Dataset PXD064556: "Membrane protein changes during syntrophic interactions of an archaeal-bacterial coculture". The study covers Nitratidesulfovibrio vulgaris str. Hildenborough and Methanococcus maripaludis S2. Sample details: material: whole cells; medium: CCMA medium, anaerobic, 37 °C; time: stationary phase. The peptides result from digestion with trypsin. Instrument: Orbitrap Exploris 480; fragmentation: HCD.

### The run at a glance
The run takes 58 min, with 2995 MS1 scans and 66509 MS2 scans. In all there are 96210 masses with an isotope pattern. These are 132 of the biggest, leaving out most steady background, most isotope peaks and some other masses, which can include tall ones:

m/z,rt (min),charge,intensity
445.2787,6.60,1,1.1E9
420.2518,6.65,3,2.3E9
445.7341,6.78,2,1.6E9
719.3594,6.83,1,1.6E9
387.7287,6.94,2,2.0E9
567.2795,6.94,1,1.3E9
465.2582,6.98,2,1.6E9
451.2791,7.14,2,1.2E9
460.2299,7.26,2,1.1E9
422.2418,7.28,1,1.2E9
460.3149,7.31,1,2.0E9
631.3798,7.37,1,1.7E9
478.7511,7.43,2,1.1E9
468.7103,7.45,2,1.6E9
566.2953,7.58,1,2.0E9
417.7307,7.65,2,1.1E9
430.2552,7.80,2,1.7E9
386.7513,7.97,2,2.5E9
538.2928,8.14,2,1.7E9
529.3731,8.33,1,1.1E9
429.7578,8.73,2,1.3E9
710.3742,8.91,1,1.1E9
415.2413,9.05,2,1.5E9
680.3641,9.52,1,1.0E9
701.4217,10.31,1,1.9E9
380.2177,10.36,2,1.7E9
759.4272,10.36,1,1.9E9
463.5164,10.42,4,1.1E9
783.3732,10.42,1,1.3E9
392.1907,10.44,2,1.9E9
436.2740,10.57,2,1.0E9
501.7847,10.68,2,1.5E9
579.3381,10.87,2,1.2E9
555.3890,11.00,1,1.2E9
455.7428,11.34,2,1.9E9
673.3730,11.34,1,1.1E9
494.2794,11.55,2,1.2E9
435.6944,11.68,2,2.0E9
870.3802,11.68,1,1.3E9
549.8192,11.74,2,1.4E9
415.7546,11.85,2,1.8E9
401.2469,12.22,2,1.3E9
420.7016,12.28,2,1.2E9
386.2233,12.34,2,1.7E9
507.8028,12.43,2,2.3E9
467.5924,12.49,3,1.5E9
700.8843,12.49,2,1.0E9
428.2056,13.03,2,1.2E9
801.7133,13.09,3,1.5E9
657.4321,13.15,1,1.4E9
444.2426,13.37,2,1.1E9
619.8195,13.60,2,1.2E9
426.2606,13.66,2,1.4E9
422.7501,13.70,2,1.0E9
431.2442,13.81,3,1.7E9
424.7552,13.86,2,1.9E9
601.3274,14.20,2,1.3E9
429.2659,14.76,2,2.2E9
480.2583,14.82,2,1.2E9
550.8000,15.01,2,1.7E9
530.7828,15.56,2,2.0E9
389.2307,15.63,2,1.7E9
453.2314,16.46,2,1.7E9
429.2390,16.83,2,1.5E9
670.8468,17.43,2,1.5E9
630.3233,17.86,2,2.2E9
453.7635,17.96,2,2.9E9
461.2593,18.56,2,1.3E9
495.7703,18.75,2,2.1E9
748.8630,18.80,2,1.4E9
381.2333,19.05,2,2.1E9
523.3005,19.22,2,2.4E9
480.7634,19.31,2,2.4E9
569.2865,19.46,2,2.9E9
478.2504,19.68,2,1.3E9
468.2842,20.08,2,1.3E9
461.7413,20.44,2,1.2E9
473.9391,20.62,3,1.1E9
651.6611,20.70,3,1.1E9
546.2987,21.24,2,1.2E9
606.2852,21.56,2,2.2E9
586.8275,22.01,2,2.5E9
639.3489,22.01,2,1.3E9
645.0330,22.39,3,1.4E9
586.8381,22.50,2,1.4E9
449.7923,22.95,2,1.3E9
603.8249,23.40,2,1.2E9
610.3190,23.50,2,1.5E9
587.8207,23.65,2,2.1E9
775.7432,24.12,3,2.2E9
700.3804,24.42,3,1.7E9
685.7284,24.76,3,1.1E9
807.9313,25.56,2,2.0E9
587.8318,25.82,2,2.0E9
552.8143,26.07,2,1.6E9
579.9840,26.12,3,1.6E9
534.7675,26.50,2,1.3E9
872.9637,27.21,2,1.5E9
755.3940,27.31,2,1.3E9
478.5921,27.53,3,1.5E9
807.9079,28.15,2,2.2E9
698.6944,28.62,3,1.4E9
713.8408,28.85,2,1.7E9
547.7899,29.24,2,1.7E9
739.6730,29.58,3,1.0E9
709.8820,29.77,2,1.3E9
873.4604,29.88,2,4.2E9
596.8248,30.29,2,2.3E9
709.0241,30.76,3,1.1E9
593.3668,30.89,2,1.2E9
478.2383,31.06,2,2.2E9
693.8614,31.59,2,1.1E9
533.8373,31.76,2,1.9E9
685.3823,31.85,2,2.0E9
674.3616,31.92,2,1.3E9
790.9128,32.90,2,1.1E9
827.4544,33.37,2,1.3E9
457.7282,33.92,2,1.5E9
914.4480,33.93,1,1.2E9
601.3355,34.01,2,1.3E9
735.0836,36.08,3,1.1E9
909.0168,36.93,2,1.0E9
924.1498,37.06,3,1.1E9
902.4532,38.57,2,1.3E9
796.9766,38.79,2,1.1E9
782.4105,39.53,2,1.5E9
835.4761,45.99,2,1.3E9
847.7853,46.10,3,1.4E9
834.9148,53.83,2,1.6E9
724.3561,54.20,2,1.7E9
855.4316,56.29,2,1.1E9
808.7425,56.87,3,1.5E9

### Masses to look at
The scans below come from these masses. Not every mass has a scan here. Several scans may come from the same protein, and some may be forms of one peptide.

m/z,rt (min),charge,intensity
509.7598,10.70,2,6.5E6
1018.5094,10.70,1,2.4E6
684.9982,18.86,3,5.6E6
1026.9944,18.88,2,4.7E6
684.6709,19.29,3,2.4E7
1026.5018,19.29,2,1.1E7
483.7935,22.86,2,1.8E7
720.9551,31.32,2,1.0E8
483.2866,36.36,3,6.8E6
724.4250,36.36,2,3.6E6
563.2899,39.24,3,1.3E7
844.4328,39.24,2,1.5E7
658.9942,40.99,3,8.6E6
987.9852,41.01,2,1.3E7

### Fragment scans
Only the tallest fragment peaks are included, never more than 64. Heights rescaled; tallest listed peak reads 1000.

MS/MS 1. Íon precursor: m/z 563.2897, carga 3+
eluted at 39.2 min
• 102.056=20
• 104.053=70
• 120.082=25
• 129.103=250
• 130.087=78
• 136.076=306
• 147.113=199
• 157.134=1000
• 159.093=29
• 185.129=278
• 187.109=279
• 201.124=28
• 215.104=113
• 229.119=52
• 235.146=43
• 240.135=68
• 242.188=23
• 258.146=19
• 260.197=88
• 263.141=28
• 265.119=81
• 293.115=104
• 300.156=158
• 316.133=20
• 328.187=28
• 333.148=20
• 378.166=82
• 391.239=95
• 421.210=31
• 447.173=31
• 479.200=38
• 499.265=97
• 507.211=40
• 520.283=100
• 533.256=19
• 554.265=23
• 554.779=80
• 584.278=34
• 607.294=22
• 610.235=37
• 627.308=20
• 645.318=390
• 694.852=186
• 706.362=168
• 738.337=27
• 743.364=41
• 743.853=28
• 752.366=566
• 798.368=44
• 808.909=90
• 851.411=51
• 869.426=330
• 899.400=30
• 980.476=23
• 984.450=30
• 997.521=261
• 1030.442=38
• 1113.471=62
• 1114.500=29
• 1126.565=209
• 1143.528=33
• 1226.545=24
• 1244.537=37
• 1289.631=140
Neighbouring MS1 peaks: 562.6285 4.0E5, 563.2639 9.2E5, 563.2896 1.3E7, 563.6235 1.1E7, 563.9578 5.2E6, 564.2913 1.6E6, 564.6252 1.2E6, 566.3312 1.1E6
Annotation: [(147.11, "y1"), (260.20, "y2"), (391.24, "y3"), (520.28, "y4"), (706.36, "y5"), (869.43, "y6"), (997.52, "y7"), (499.27, "y7++"), (1126.57, "y8"), (1289.63, "y9"), (645.32, "y9++"), (694.85, "y10++"), (752.37, "y11++"), (808.91, "y12++"), (185.13, "b2"), (300.16, "b3"), (129.10, "y1-H2O"), (130.09, "y1-NH3"), (242.19, "y2-H2O"), (851.41, "y6-H2O"), (554.78, "y8-H2O++"), (743.36, "y11-H2O++"), (743.85, "y11-NH3++"), (157.13, "a2"), (187.11, "internal DV-CO"), (201.12, "internal LD-CO"), (215.10, "internal DV"), (229.12, "internal LD"), (235.15, "internal VY-CO"), (240.14, "internal EK-H2O"), (258.15, "internal EK"), (263.14, "internal VY"), (265.12, "internal YE-CO"), (293.12, "internal YE"), (316.13, "internal WE"), (328.19, "internal LDV"), (378.17, "internal DVY"), (421.21, "internal YEK"), (447.17, "internal WEM"), (507.21, "internal DVYE"), (584.28, "internal YEKY"), (607.29, "internal EKYW"), (610.24, "internal YWEM"), (102.06, "immonium E"), (104.05, "immonium M"), (136.08, "immonium Y"), (159.09, "immonium W")]
Candidate: ALDVYEKYWEMLK (prob. 0.99)
From: Polyamine ABC transporter, periplasmic polyamine-binding protein (DVU_0095, Q72FW8, Nitratidesulfovibrio vulgaris)

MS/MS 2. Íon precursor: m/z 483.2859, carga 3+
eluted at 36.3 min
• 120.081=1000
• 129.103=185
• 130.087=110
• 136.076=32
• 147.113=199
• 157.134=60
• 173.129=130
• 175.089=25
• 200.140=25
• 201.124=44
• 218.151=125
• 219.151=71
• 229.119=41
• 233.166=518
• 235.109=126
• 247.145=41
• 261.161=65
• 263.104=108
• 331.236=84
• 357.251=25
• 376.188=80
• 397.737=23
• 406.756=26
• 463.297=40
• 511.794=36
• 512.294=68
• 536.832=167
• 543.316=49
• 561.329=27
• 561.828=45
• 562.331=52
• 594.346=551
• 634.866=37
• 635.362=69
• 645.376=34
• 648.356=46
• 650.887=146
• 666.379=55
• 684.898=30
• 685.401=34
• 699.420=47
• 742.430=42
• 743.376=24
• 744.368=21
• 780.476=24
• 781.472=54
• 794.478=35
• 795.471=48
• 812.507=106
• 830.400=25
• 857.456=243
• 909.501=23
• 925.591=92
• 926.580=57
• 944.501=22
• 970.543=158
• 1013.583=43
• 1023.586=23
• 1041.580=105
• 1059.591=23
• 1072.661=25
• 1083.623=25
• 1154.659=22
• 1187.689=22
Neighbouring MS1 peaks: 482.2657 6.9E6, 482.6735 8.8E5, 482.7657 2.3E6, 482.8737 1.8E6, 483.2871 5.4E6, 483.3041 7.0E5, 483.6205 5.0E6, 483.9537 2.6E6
Annotation: [(147.11, "y1"), (218.15, "y2"), (331.24, "y3"), (543.32, "y5"), (699.42, "y6"), (812.51, "y7"), (406.76, "y7++"), (925.59, "y8"), (463.30, "y8++"), (1072.66, "y9"), (536.83, "y9++"), (1187.69, "y10"), (594.35, "y10++"), (650.89, "y11++"), (261.16, "b2"), (376.19, "b3"), (129.10, "y1-H2O"), (130.09, "y1-NH3"), (200.14, "y2-H2O"), (201.12, "y2-NH3"), (795.47, "y7-NH3"), (233.17, "a2"), (229.12, "internal ID"), (235.11, "internal DF-CO"), (263.10, "internal DF"), (120.08, "immonium F")]
Candidate: FIDFLLRPDIAK (prob. 0.99)
From: Polyamine ABC transporter, periplasmic polyamine-binding protein (DVU_0095, Q72FW8, Nitratidesulfovibrio vulgaris)

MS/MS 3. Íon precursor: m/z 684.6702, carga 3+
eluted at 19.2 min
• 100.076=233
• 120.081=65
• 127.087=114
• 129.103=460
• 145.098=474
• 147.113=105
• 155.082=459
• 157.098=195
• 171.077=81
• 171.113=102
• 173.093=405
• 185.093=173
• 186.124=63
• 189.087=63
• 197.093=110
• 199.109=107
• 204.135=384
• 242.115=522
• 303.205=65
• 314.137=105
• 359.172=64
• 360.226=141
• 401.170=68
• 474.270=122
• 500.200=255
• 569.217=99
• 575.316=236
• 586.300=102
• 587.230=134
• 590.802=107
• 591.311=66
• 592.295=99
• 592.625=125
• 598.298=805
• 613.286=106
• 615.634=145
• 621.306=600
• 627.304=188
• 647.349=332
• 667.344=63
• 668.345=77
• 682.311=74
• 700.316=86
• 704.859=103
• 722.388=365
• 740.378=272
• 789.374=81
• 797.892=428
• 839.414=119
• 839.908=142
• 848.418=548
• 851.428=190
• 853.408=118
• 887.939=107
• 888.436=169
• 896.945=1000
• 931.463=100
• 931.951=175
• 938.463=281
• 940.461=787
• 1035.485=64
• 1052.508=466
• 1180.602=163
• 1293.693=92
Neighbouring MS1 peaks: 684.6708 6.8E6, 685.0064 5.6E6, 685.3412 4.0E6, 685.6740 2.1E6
Annotation: [(147.11, "y1"), (204.14, "y2"), (303.21, "y3"), (360.23, "y4"), (474.27, "y5"), (575.32, "y6"), (722.39, "y7"), (851.43, "y8"), (938.46, "y9"), (1052.51, "y10"), (1180.60, "y11"), (590.80, "y11++"), (1293.69, "y12"), (647.35, "y12++"), (704.86, "y13++"), (740.38, "y14++"), (797.89, "y15++"), (848.42, "y16++"), (896.95, "y17++"), (598.30, "y17+++"), (940.46, "y18++"), (173.09, "b2"), (129.10, "y1-H2O"), (186.12, "y2-H2O"), (1035.49, "y10-NH3"), (789.37, "y15-NH3++"), (839.41, "y16-H2O++"), (839.91, "y16-NH3++"), (887.94, "y17-H2O++"), (888.44, "y17-NH3++"), (931.46, "y18-H2O++"), (931.95, "y18-NH3++"), (155.08, "b2-H2O"), (242.12, "b3-H2O"), (145.10, "a2"), (157.10, "internal GV"), (171.08, "internal TS-H2O"), (171.11, "internal PT-CO"), (185.09, "internal SP"), (189.09, "internal TS"), (199.11, "internal PT"), (314.14, "internal PTD"), (401.17, "internal SPTD"), (500.20, "internal PTDAD"), (613.29, "internal PTDADL"), (120.08, "immonium F")]
Candidate: ATSPTDADLKNSEFTNGVGK (prob. 0.99)
From: Polyamine ABC transporter, periplasmic polyamine-binding protein (DVU_0095, Q72FW8, Nitratidesulfovibrio vulgaris)

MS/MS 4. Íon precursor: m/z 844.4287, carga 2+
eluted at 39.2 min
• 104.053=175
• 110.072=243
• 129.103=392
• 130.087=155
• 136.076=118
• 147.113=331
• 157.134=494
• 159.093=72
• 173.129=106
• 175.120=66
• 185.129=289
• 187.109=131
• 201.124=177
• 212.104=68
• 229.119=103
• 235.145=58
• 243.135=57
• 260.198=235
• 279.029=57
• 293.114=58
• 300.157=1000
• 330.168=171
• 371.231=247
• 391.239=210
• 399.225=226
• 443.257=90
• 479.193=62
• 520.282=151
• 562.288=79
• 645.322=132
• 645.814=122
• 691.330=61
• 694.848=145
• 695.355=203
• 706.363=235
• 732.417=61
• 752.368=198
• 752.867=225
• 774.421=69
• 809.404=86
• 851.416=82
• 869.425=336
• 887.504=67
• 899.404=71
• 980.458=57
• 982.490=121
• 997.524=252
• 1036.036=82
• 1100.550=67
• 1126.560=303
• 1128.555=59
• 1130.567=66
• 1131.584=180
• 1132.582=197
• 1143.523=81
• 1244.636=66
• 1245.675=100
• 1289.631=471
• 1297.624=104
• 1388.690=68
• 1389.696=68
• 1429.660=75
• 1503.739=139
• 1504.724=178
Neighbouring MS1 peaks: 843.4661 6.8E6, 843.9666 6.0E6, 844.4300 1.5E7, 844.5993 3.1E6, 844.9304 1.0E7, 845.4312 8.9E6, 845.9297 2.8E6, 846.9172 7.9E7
The same neutral mass as scan 1, at another charge and at about the same time. Recurring here: scan 1's y5, y6, y7, y8, y9, y9++, y10++ and y11++.
Annotation: [(147.11, "y1"), (260.20, "y2"), (391.24, "y3"), (520.28, "y4"), (706.36, "y5"), (869.43, "y6"), (997.52, "y7"), (1126.56, "y8"), (1289.63, "y9"), (645.32, "y9++"), (1388.69, "y10"), (694.85, "y10++"), (1503.74, "y11"), (752.37, "y11++"), (185.13, "b2"), (300.16, "b3"), (399.23, "b4"), (562.29, "b5"), (691.33, "b6"), (982.49, "b8"), (1297.62, "b10"), (129.10, "y1-H2O"), (130.09, "y1-NH3"), (851.42, "y6-H2O"), (157.13, "a2"), (371.23, "a4"), (201.12, "internal LD-CO"), (229.12, "internal LD"), (293.11, "internal YE"), (479.19, "internal YWE"), (104.05, "immonium M"), (136.08, "immonium Y"), (159.09, "immonium W"), (695.36, "y10++ isotope"), (752.87, "y11++ isotope"), (1389.70, "y10 isotope")]
Candidate: ALDVYEKYWEMLK (prob. 0.99)
From: Polyamine ABC transporter, periplasmic polyamine-binding protein (DVU_0095, Q72FW8, Nitratidesulfovibrio vulgaris)

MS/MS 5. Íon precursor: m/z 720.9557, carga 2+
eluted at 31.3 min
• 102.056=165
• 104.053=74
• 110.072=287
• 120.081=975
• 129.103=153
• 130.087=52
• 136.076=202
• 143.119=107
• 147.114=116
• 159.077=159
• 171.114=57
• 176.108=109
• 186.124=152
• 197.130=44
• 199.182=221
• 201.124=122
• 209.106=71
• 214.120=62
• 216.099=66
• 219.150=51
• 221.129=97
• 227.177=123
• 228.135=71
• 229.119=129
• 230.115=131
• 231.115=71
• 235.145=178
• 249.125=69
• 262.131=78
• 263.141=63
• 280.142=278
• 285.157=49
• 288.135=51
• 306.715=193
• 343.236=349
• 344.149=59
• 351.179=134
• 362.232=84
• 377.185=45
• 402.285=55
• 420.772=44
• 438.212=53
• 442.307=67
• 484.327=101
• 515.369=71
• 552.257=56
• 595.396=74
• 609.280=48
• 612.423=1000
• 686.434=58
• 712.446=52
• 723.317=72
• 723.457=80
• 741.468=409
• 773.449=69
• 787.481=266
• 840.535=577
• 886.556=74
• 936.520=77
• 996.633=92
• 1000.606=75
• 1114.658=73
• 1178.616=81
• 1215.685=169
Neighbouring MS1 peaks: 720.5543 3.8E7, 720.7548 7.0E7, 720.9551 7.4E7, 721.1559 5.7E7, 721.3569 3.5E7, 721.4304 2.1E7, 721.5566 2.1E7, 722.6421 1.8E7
Annotation: none
Candidate: no confident match

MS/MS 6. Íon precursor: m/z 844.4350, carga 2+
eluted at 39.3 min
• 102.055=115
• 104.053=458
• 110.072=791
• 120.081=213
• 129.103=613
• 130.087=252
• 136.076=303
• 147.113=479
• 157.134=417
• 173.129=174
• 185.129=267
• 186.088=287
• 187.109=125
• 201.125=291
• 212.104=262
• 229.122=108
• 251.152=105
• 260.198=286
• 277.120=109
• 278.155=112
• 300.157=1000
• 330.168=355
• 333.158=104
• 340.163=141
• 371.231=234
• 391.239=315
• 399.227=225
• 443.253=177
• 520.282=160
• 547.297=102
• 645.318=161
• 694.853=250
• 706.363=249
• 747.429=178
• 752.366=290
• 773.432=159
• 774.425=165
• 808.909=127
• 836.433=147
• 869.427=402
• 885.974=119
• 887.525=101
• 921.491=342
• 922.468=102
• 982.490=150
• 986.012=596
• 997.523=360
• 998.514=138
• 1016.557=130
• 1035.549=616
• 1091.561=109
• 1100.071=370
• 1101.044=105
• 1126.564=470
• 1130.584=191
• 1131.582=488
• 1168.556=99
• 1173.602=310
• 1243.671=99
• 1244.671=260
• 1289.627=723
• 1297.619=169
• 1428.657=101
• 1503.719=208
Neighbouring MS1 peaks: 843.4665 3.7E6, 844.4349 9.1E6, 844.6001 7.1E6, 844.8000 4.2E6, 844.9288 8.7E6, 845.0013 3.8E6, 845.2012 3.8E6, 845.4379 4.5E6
The same neutral mass as scan 1, at another charge and at about the same time. The peaks in common include scan 1's y6, y7, y8, y9, y9++, y10++, y11++ and y12++.
Annotation: [(147.11, "y1"), (260.20, "y2"), (391.24, "y3"), (520.28, "y4"), (706.36, "y5"), (869.43, "y6"), (997.52, "y7"), (1126.56, "y8"), (1289.63, "y9"), (645.32, "y9++"), (694.85, "y10++"), (1503.72, "y11"), (752.37, "y11++"), (808.91, "y12++"), (185.13, "b2"), (300.16, "b3"), (399.23, "b4"), (982.49, "b8"), (1297.62, "b10"), (1428.66, "b11"), (129.10, "y1-H2O"), (130.09, "y1-NH3"), (157.13, "a2"), (371.23, "a4"), (102.06, "immonium E"), (104.05, "immonium M"), (136.08, "immonium Y")]
Candidate: ALDVYEKYWEMLK (prob. 0.90)
From: Polyamine ABC transporter, periplasmic polyamine-binding protein (DVU_0095, Q72FW8, Nitratidesulfovibrio vulgaris)
Probable co-eluting peptide: SLELIDELNINGTVR [z=2] - b2 201.13, b3 330.17, b4 443.25, y7 773.43, y10 1130.58, y11 1243.67

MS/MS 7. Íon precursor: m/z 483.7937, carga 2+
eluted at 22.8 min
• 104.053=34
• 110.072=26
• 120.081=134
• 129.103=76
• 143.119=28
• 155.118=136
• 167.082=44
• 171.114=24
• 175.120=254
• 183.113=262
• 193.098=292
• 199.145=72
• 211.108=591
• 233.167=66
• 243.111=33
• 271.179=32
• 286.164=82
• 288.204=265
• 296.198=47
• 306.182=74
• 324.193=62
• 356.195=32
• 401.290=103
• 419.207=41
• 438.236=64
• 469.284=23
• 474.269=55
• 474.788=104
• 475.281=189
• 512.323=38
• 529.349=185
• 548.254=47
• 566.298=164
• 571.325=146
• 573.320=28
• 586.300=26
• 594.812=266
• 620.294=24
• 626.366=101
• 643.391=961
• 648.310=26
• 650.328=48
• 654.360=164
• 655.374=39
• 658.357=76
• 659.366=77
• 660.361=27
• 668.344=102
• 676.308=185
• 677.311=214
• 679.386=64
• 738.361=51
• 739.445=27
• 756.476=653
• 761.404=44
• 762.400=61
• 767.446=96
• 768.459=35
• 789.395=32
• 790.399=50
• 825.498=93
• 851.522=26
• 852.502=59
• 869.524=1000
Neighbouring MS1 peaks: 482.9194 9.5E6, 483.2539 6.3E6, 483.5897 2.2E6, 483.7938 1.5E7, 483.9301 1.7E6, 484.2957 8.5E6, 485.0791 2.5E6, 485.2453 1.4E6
Annotation: none
Candidate: unassigned

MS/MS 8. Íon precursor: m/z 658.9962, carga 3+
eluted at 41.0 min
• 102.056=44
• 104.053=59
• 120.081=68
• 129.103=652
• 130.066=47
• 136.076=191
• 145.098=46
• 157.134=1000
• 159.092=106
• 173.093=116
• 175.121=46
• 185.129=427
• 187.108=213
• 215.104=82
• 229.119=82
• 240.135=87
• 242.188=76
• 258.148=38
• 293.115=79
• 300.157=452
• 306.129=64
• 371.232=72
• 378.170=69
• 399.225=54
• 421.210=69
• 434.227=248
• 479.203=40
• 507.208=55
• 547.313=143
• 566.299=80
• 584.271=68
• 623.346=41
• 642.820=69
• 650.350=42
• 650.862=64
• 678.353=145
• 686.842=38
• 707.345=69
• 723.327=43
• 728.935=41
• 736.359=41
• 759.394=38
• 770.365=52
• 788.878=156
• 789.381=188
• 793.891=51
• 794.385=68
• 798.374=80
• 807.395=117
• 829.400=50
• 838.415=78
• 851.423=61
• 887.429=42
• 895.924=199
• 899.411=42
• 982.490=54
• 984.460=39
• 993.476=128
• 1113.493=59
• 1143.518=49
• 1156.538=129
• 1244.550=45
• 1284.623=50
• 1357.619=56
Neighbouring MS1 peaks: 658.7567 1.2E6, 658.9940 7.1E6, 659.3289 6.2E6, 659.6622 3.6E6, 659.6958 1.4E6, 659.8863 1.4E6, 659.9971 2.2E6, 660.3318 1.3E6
Against scan 6, this peptide measures about 287.11 Da heavier. The peaks in common include scan 6's b2, b3, b4 and b8. Moved by the same mass: scan 6's y1 to 434.23 (y4 here), y2 to 547.31 (y5 here), y3 to 678.35 (y6 here), y4 to 807.40 (y7 here), y5 to 993.48 (y8 here).
Annotation: [(306.13, "y3"), (434.23, "y4"), (547.31, "y5"), (678.35, "y6"), (807.40, "y7"), (993.48, "y8"), (1156.54, "y9"), (1284.62, "y10"), (642.82, "y10++"), (707.35, "y11++"), (788.88, "y12++"), (838.42, "y13++"), (895.92, "y14++"), (185.13, "b2"), (300.16, "b3"), (399.23, "b4"), (982.49, "b8"), (789.38, "y7-H2O"), (829.40, "y13-H2O++"), (157.13, "a2"), (371.23, "a4"), (145.10, "internal TA-CO"), (173.09, "internal TA"), (187.11, "internal DV-CO"), (215.10, "internal DV"), (229.12, "internal LD"), (240.14, "internal EK-H2O"), (242.19, "internal LK"), (258.15, "internal EK"), (293.12, "internal YE"), (378.17, "internal DVY"), (421.21, "internal YEK"), (507.21, "internal DVYE"), (584.27, "internal YEKY"), (102.06, "immonium E"), (104.05, "immonium M"), (136.08, "immonium Y"), (159.09, "immonium W")]
Candidate: ALDVYEKYWEMLKTAD (prob. 0.99)
From: Polyamine ABC transporter, periplasmic polyamine-binding protein (DVU_0095, Q72FW8, Nitratidesulfovibrio vulgaris)

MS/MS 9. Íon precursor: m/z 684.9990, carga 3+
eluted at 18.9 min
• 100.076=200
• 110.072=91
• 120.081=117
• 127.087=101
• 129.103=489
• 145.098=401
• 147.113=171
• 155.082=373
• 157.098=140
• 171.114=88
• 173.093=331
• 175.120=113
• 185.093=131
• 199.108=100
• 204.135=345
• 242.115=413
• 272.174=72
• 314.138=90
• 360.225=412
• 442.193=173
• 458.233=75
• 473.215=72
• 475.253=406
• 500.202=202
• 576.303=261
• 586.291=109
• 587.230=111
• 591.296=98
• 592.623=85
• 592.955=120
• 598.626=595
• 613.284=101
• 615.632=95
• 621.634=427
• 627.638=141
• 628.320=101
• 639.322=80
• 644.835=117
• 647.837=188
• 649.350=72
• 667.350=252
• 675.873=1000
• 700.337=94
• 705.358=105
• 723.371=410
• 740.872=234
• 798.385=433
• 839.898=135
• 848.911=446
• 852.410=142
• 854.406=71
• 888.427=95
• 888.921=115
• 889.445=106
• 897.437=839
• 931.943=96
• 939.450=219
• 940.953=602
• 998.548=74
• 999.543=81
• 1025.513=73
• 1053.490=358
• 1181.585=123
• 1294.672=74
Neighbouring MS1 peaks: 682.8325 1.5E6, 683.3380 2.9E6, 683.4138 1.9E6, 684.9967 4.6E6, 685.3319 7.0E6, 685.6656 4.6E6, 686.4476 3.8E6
Against scan 3, this peptide measures about 0.99 Da heavier. Shared peaks include that scan's b2, y1, y2 and y4. Shifted by that mass: scan 3's y5 to 475.25, y6 to 576.30, y7 to 723.37, y8 to 852.41, y9 to 939.45.
Annotation: [(147.11, "y1"), (204.14, "y2"), (360.23, "y4"), (475.25, "y5"), (576.30, "y6"), (723.37, "y7"), (852.41, "y8"), (939.45, "y9"), (1053.49, "y10"), (1181.59, "y11"), (591.30, "y11++"), (1294.67, "y12"), (647.84, "y12++"), (705.36, "y13++"), (740.87, "y14++"), (798.39, "y15++"), (848.91, "y16++"), (897.44, "y17++"), (598.63, "y17+++"), (940.95, "y18++"), (627.64, "y18+++"), (173.09, "b2"), (129.10, "y1-H2O"), (639.32, "y12-NH3++"), (839.90, "y16-H2O++"), (888.43, "y17-H2O++"), (888.92, "y17-NH3++"), (931.94, "y18-H2O++"), (155.08, "b2-H2O"), (242.12, "b3-H2O"), (145.10, "a2"), (157.10, "internal GV"), (171.11, "internal PT-CO"), (185.09, "internal SP"), (199.11, "internal PT"), (314.14, "internal PTD"), (500.20, "internal PTDAD"), (613.28, "internal PTDADL"), (120.08, "immonium F")]
Candidate: ATSPTDADLKNSEFTN(deam)GVGK (prob. 0.99)
From: Polyamine ABC transporter, periplasmic polyamine-binding protein (DVU_0095, Q72FW8, Nitratidesulfovibrio vulgaris)

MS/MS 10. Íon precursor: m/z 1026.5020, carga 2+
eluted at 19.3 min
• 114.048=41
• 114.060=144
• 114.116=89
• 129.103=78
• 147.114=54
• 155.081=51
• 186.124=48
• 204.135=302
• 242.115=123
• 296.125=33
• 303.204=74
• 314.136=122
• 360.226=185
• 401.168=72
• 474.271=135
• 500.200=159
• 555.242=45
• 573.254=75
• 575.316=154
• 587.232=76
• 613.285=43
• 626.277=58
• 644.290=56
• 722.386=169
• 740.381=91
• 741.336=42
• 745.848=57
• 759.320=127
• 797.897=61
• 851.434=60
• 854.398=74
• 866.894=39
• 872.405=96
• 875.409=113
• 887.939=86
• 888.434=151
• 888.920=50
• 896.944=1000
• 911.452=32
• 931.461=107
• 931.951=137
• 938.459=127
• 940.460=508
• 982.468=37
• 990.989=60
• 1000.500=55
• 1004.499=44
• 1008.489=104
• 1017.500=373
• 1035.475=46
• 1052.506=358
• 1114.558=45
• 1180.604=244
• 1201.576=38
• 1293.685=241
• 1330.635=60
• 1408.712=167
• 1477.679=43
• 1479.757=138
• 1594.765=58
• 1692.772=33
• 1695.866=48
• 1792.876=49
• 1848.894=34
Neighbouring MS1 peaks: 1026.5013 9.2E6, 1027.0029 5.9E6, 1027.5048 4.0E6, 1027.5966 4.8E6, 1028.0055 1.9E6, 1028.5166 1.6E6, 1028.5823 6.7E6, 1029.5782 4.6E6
Same neutral mass as scan 3, at another charge and at about the same time. The peaks in common include scan 3's y9, y10, y11, y12, y14++, y15++, y17++ and y18++.
Annotation: [(147.11, "y1"), (204.14, "y2"), (303.20, "y3"), (360.23, "y4"), (474.27, "y5"), (575.32, "y6"), (722.39, "y7"), (851.43, "y8"), (938.46, "y9"), (1052.51, "y10"), (1180.60, "y11"), (1293.69, "y12"), (1408.71, "y13"), (1479.76, "y14"), (740.38, "y14++"), (1594.77, "y15"), (797.90, "y15++"), (1792.88, "y17"), (896.94, "y17++"), (940.46, "y18++"), (990.99, "y19++"), (573.25, "b6"), (644.29, "b7"), (759.32, "b8"), (872.41, "b9"), (1000.50, "b10"), (1114.56, "b11"), (1201.58, "b12"), (1330.64, "b13"), (1477.68, "b14"), (1692.77, "b16"), (875.41, "b17++"), (129.10, "y1-H2O"), (186.12, "y2-H2O"), (1035.48, "y10-NH3"), (887.94, "y17-H2O++"), (888.43, "y17-NH3++"), (931.46, "y18-H2O++"), (931.95, "y18-NH3++"), (982.47, "y19-NH3++"), (155.08, "b2-H2O"), (242.12, "b3-H2O"), (555.24, "b6-H2O"), (626.28, "b7-H2O"), (854.40, "b9-H2O"), (866.89, "b17-NH3++"), (1017.50, "precursor-H2O++"), (296.13, "internal PTD-H2O"), (314.14, "internal PTD"), (401.17, "internal SPTD"), (500.20, "internal PTDAD"), (613.29, "internal PTDADL")]
Candidate: ATSPTDADLKNSEFTNGVGK (prob. 0.99)
From: Polyamine ABC transporter, periplasmic polyamine-binding protein (DVU_0095, Q72FW8, Nitratidesulfovibrio vulgaris)

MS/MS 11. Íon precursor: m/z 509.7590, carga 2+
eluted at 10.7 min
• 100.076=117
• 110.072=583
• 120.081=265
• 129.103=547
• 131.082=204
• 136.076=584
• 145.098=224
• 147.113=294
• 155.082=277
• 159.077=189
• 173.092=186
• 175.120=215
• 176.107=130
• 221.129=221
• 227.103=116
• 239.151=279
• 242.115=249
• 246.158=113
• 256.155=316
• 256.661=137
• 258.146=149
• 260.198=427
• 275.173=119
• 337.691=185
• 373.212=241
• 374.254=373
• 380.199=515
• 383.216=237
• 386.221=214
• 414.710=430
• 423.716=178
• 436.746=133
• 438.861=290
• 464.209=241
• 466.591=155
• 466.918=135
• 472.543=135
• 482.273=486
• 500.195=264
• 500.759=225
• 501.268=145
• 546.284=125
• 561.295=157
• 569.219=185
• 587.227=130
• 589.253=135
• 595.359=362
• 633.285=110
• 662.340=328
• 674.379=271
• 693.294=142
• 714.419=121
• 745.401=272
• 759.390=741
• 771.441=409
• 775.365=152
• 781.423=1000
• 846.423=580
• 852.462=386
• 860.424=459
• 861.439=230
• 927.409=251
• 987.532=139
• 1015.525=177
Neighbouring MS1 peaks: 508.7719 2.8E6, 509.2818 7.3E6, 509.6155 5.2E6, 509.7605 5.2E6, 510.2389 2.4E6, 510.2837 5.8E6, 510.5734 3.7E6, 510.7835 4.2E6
Relative to scan 3, the neutral mass is about 1033.49 Da lighter. Shared peaks include scan 3's b2 and y1. Moved by the same mass, divided by the ion's charge: that scan's y17++ to 380.20 (y7++ here), y18++ to 423.72 (y8++ here).
Annotation: [(147.11, "y1"), (260.20, "y2"), (561.30, "y5"), (662.34, "y6"), (759.39, "y7"), (380.20, "y7++"), (846.42, "y8"), (423.72, "y8++"), (173.09, "b2"), (129.10, "y1-H2O"), (414.71, "y8-H2O++"), (155.08, "b2-H2O"), (242.12, "b3-H2O"), (145.10, "a2")]
Candidate: ATSPTDADLK (prob. 0.99)
From: Polyamine ABC transporter, periplasmic polyamine-binding protein (DVU_0095, Q72FW8, Nitratidesulfovibrio vulgaris)
Probable co-eluting peptide: VRPEIADAYHARK [z=3] - y3 374.25, b4 482.27, b5 595.36, y5 674.38, b7 781.42, b8 852.46, b9 1015.53

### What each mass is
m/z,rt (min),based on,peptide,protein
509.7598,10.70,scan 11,ATSPTDADLK,"Polyamine ABC transporter, periplasmic polyamine-binding protein (Q72FW8)"
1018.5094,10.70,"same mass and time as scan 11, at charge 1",ATSPTDADLK,"Polyamine ABC transporter, periplasmic polyamine-binding protein (Q72FW8)"
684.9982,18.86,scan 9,ATSPTDADLKNSEFTN(deam)GVGK,"Polyamine ABC transporter, periplasmic polyamine-binding protein (Q72FW8)"
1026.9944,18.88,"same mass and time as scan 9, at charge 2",ATSPTDADLKNSEFTN(deam)GVGK,"Polyamine ABC transporter, periplasmic polyamine-binding protein (Q72FW8)"
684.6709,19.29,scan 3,ATSPTDADLKNSEFTNGVGK,"Polyamine ABC transporter, periplasmic polyamine-binding protein (Q72FW8)"
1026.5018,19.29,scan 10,ATSPTDADLKNSEFTNGVGK,"Polyamine ABC transporter, periplasmic polyamine-binding protein (Q72FW8)"
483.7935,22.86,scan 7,unlabelled,-
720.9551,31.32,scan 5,unlabelled,-
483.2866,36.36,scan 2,FIDFLLRPDIAK,"Polyamine ABC transporter, periplasmic polyamine-binding protein (Q72FW8)"
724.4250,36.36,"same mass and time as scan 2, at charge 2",FIDFLLRPDIAK,"Polyamine ABC transporter, periplasmic polyamine-binding protein (Q72FW8)"
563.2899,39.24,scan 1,ALDVYEKYWEMLK,"Polyamine ABC transporter, periplasmic polyamine-binding protein (Q72FW8)"
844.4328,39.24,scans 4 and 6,ALDVYEKYWEMLK,"Polyamine ABC transporter, periplasmic polyamine-binding protein (Q72FW8)"
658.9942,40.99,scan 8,ALDVYEKYWEMLKTAD,"Polyamine ABC transporter, periplasmic polyamine-binding protein (Q72FW8)"
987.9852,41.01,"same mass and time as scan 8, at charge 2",ALDVYEKYWEMLKTAD,"Polyamine ABC transporter, periplasmic polyamine-binding protein (Q72FW8)"

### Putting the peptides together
- Scans 1, 2, 3, 4, 6, 8, 9, 10 and 11: 5 peptides of Polyamine ABC transporter, periplasmic polyamine-binding protein (DVU_0095, Q72FW8, Nitratidesulfovibrio vulgaris). These scans cover residues 271-282 and 310-345 of its 345 residues.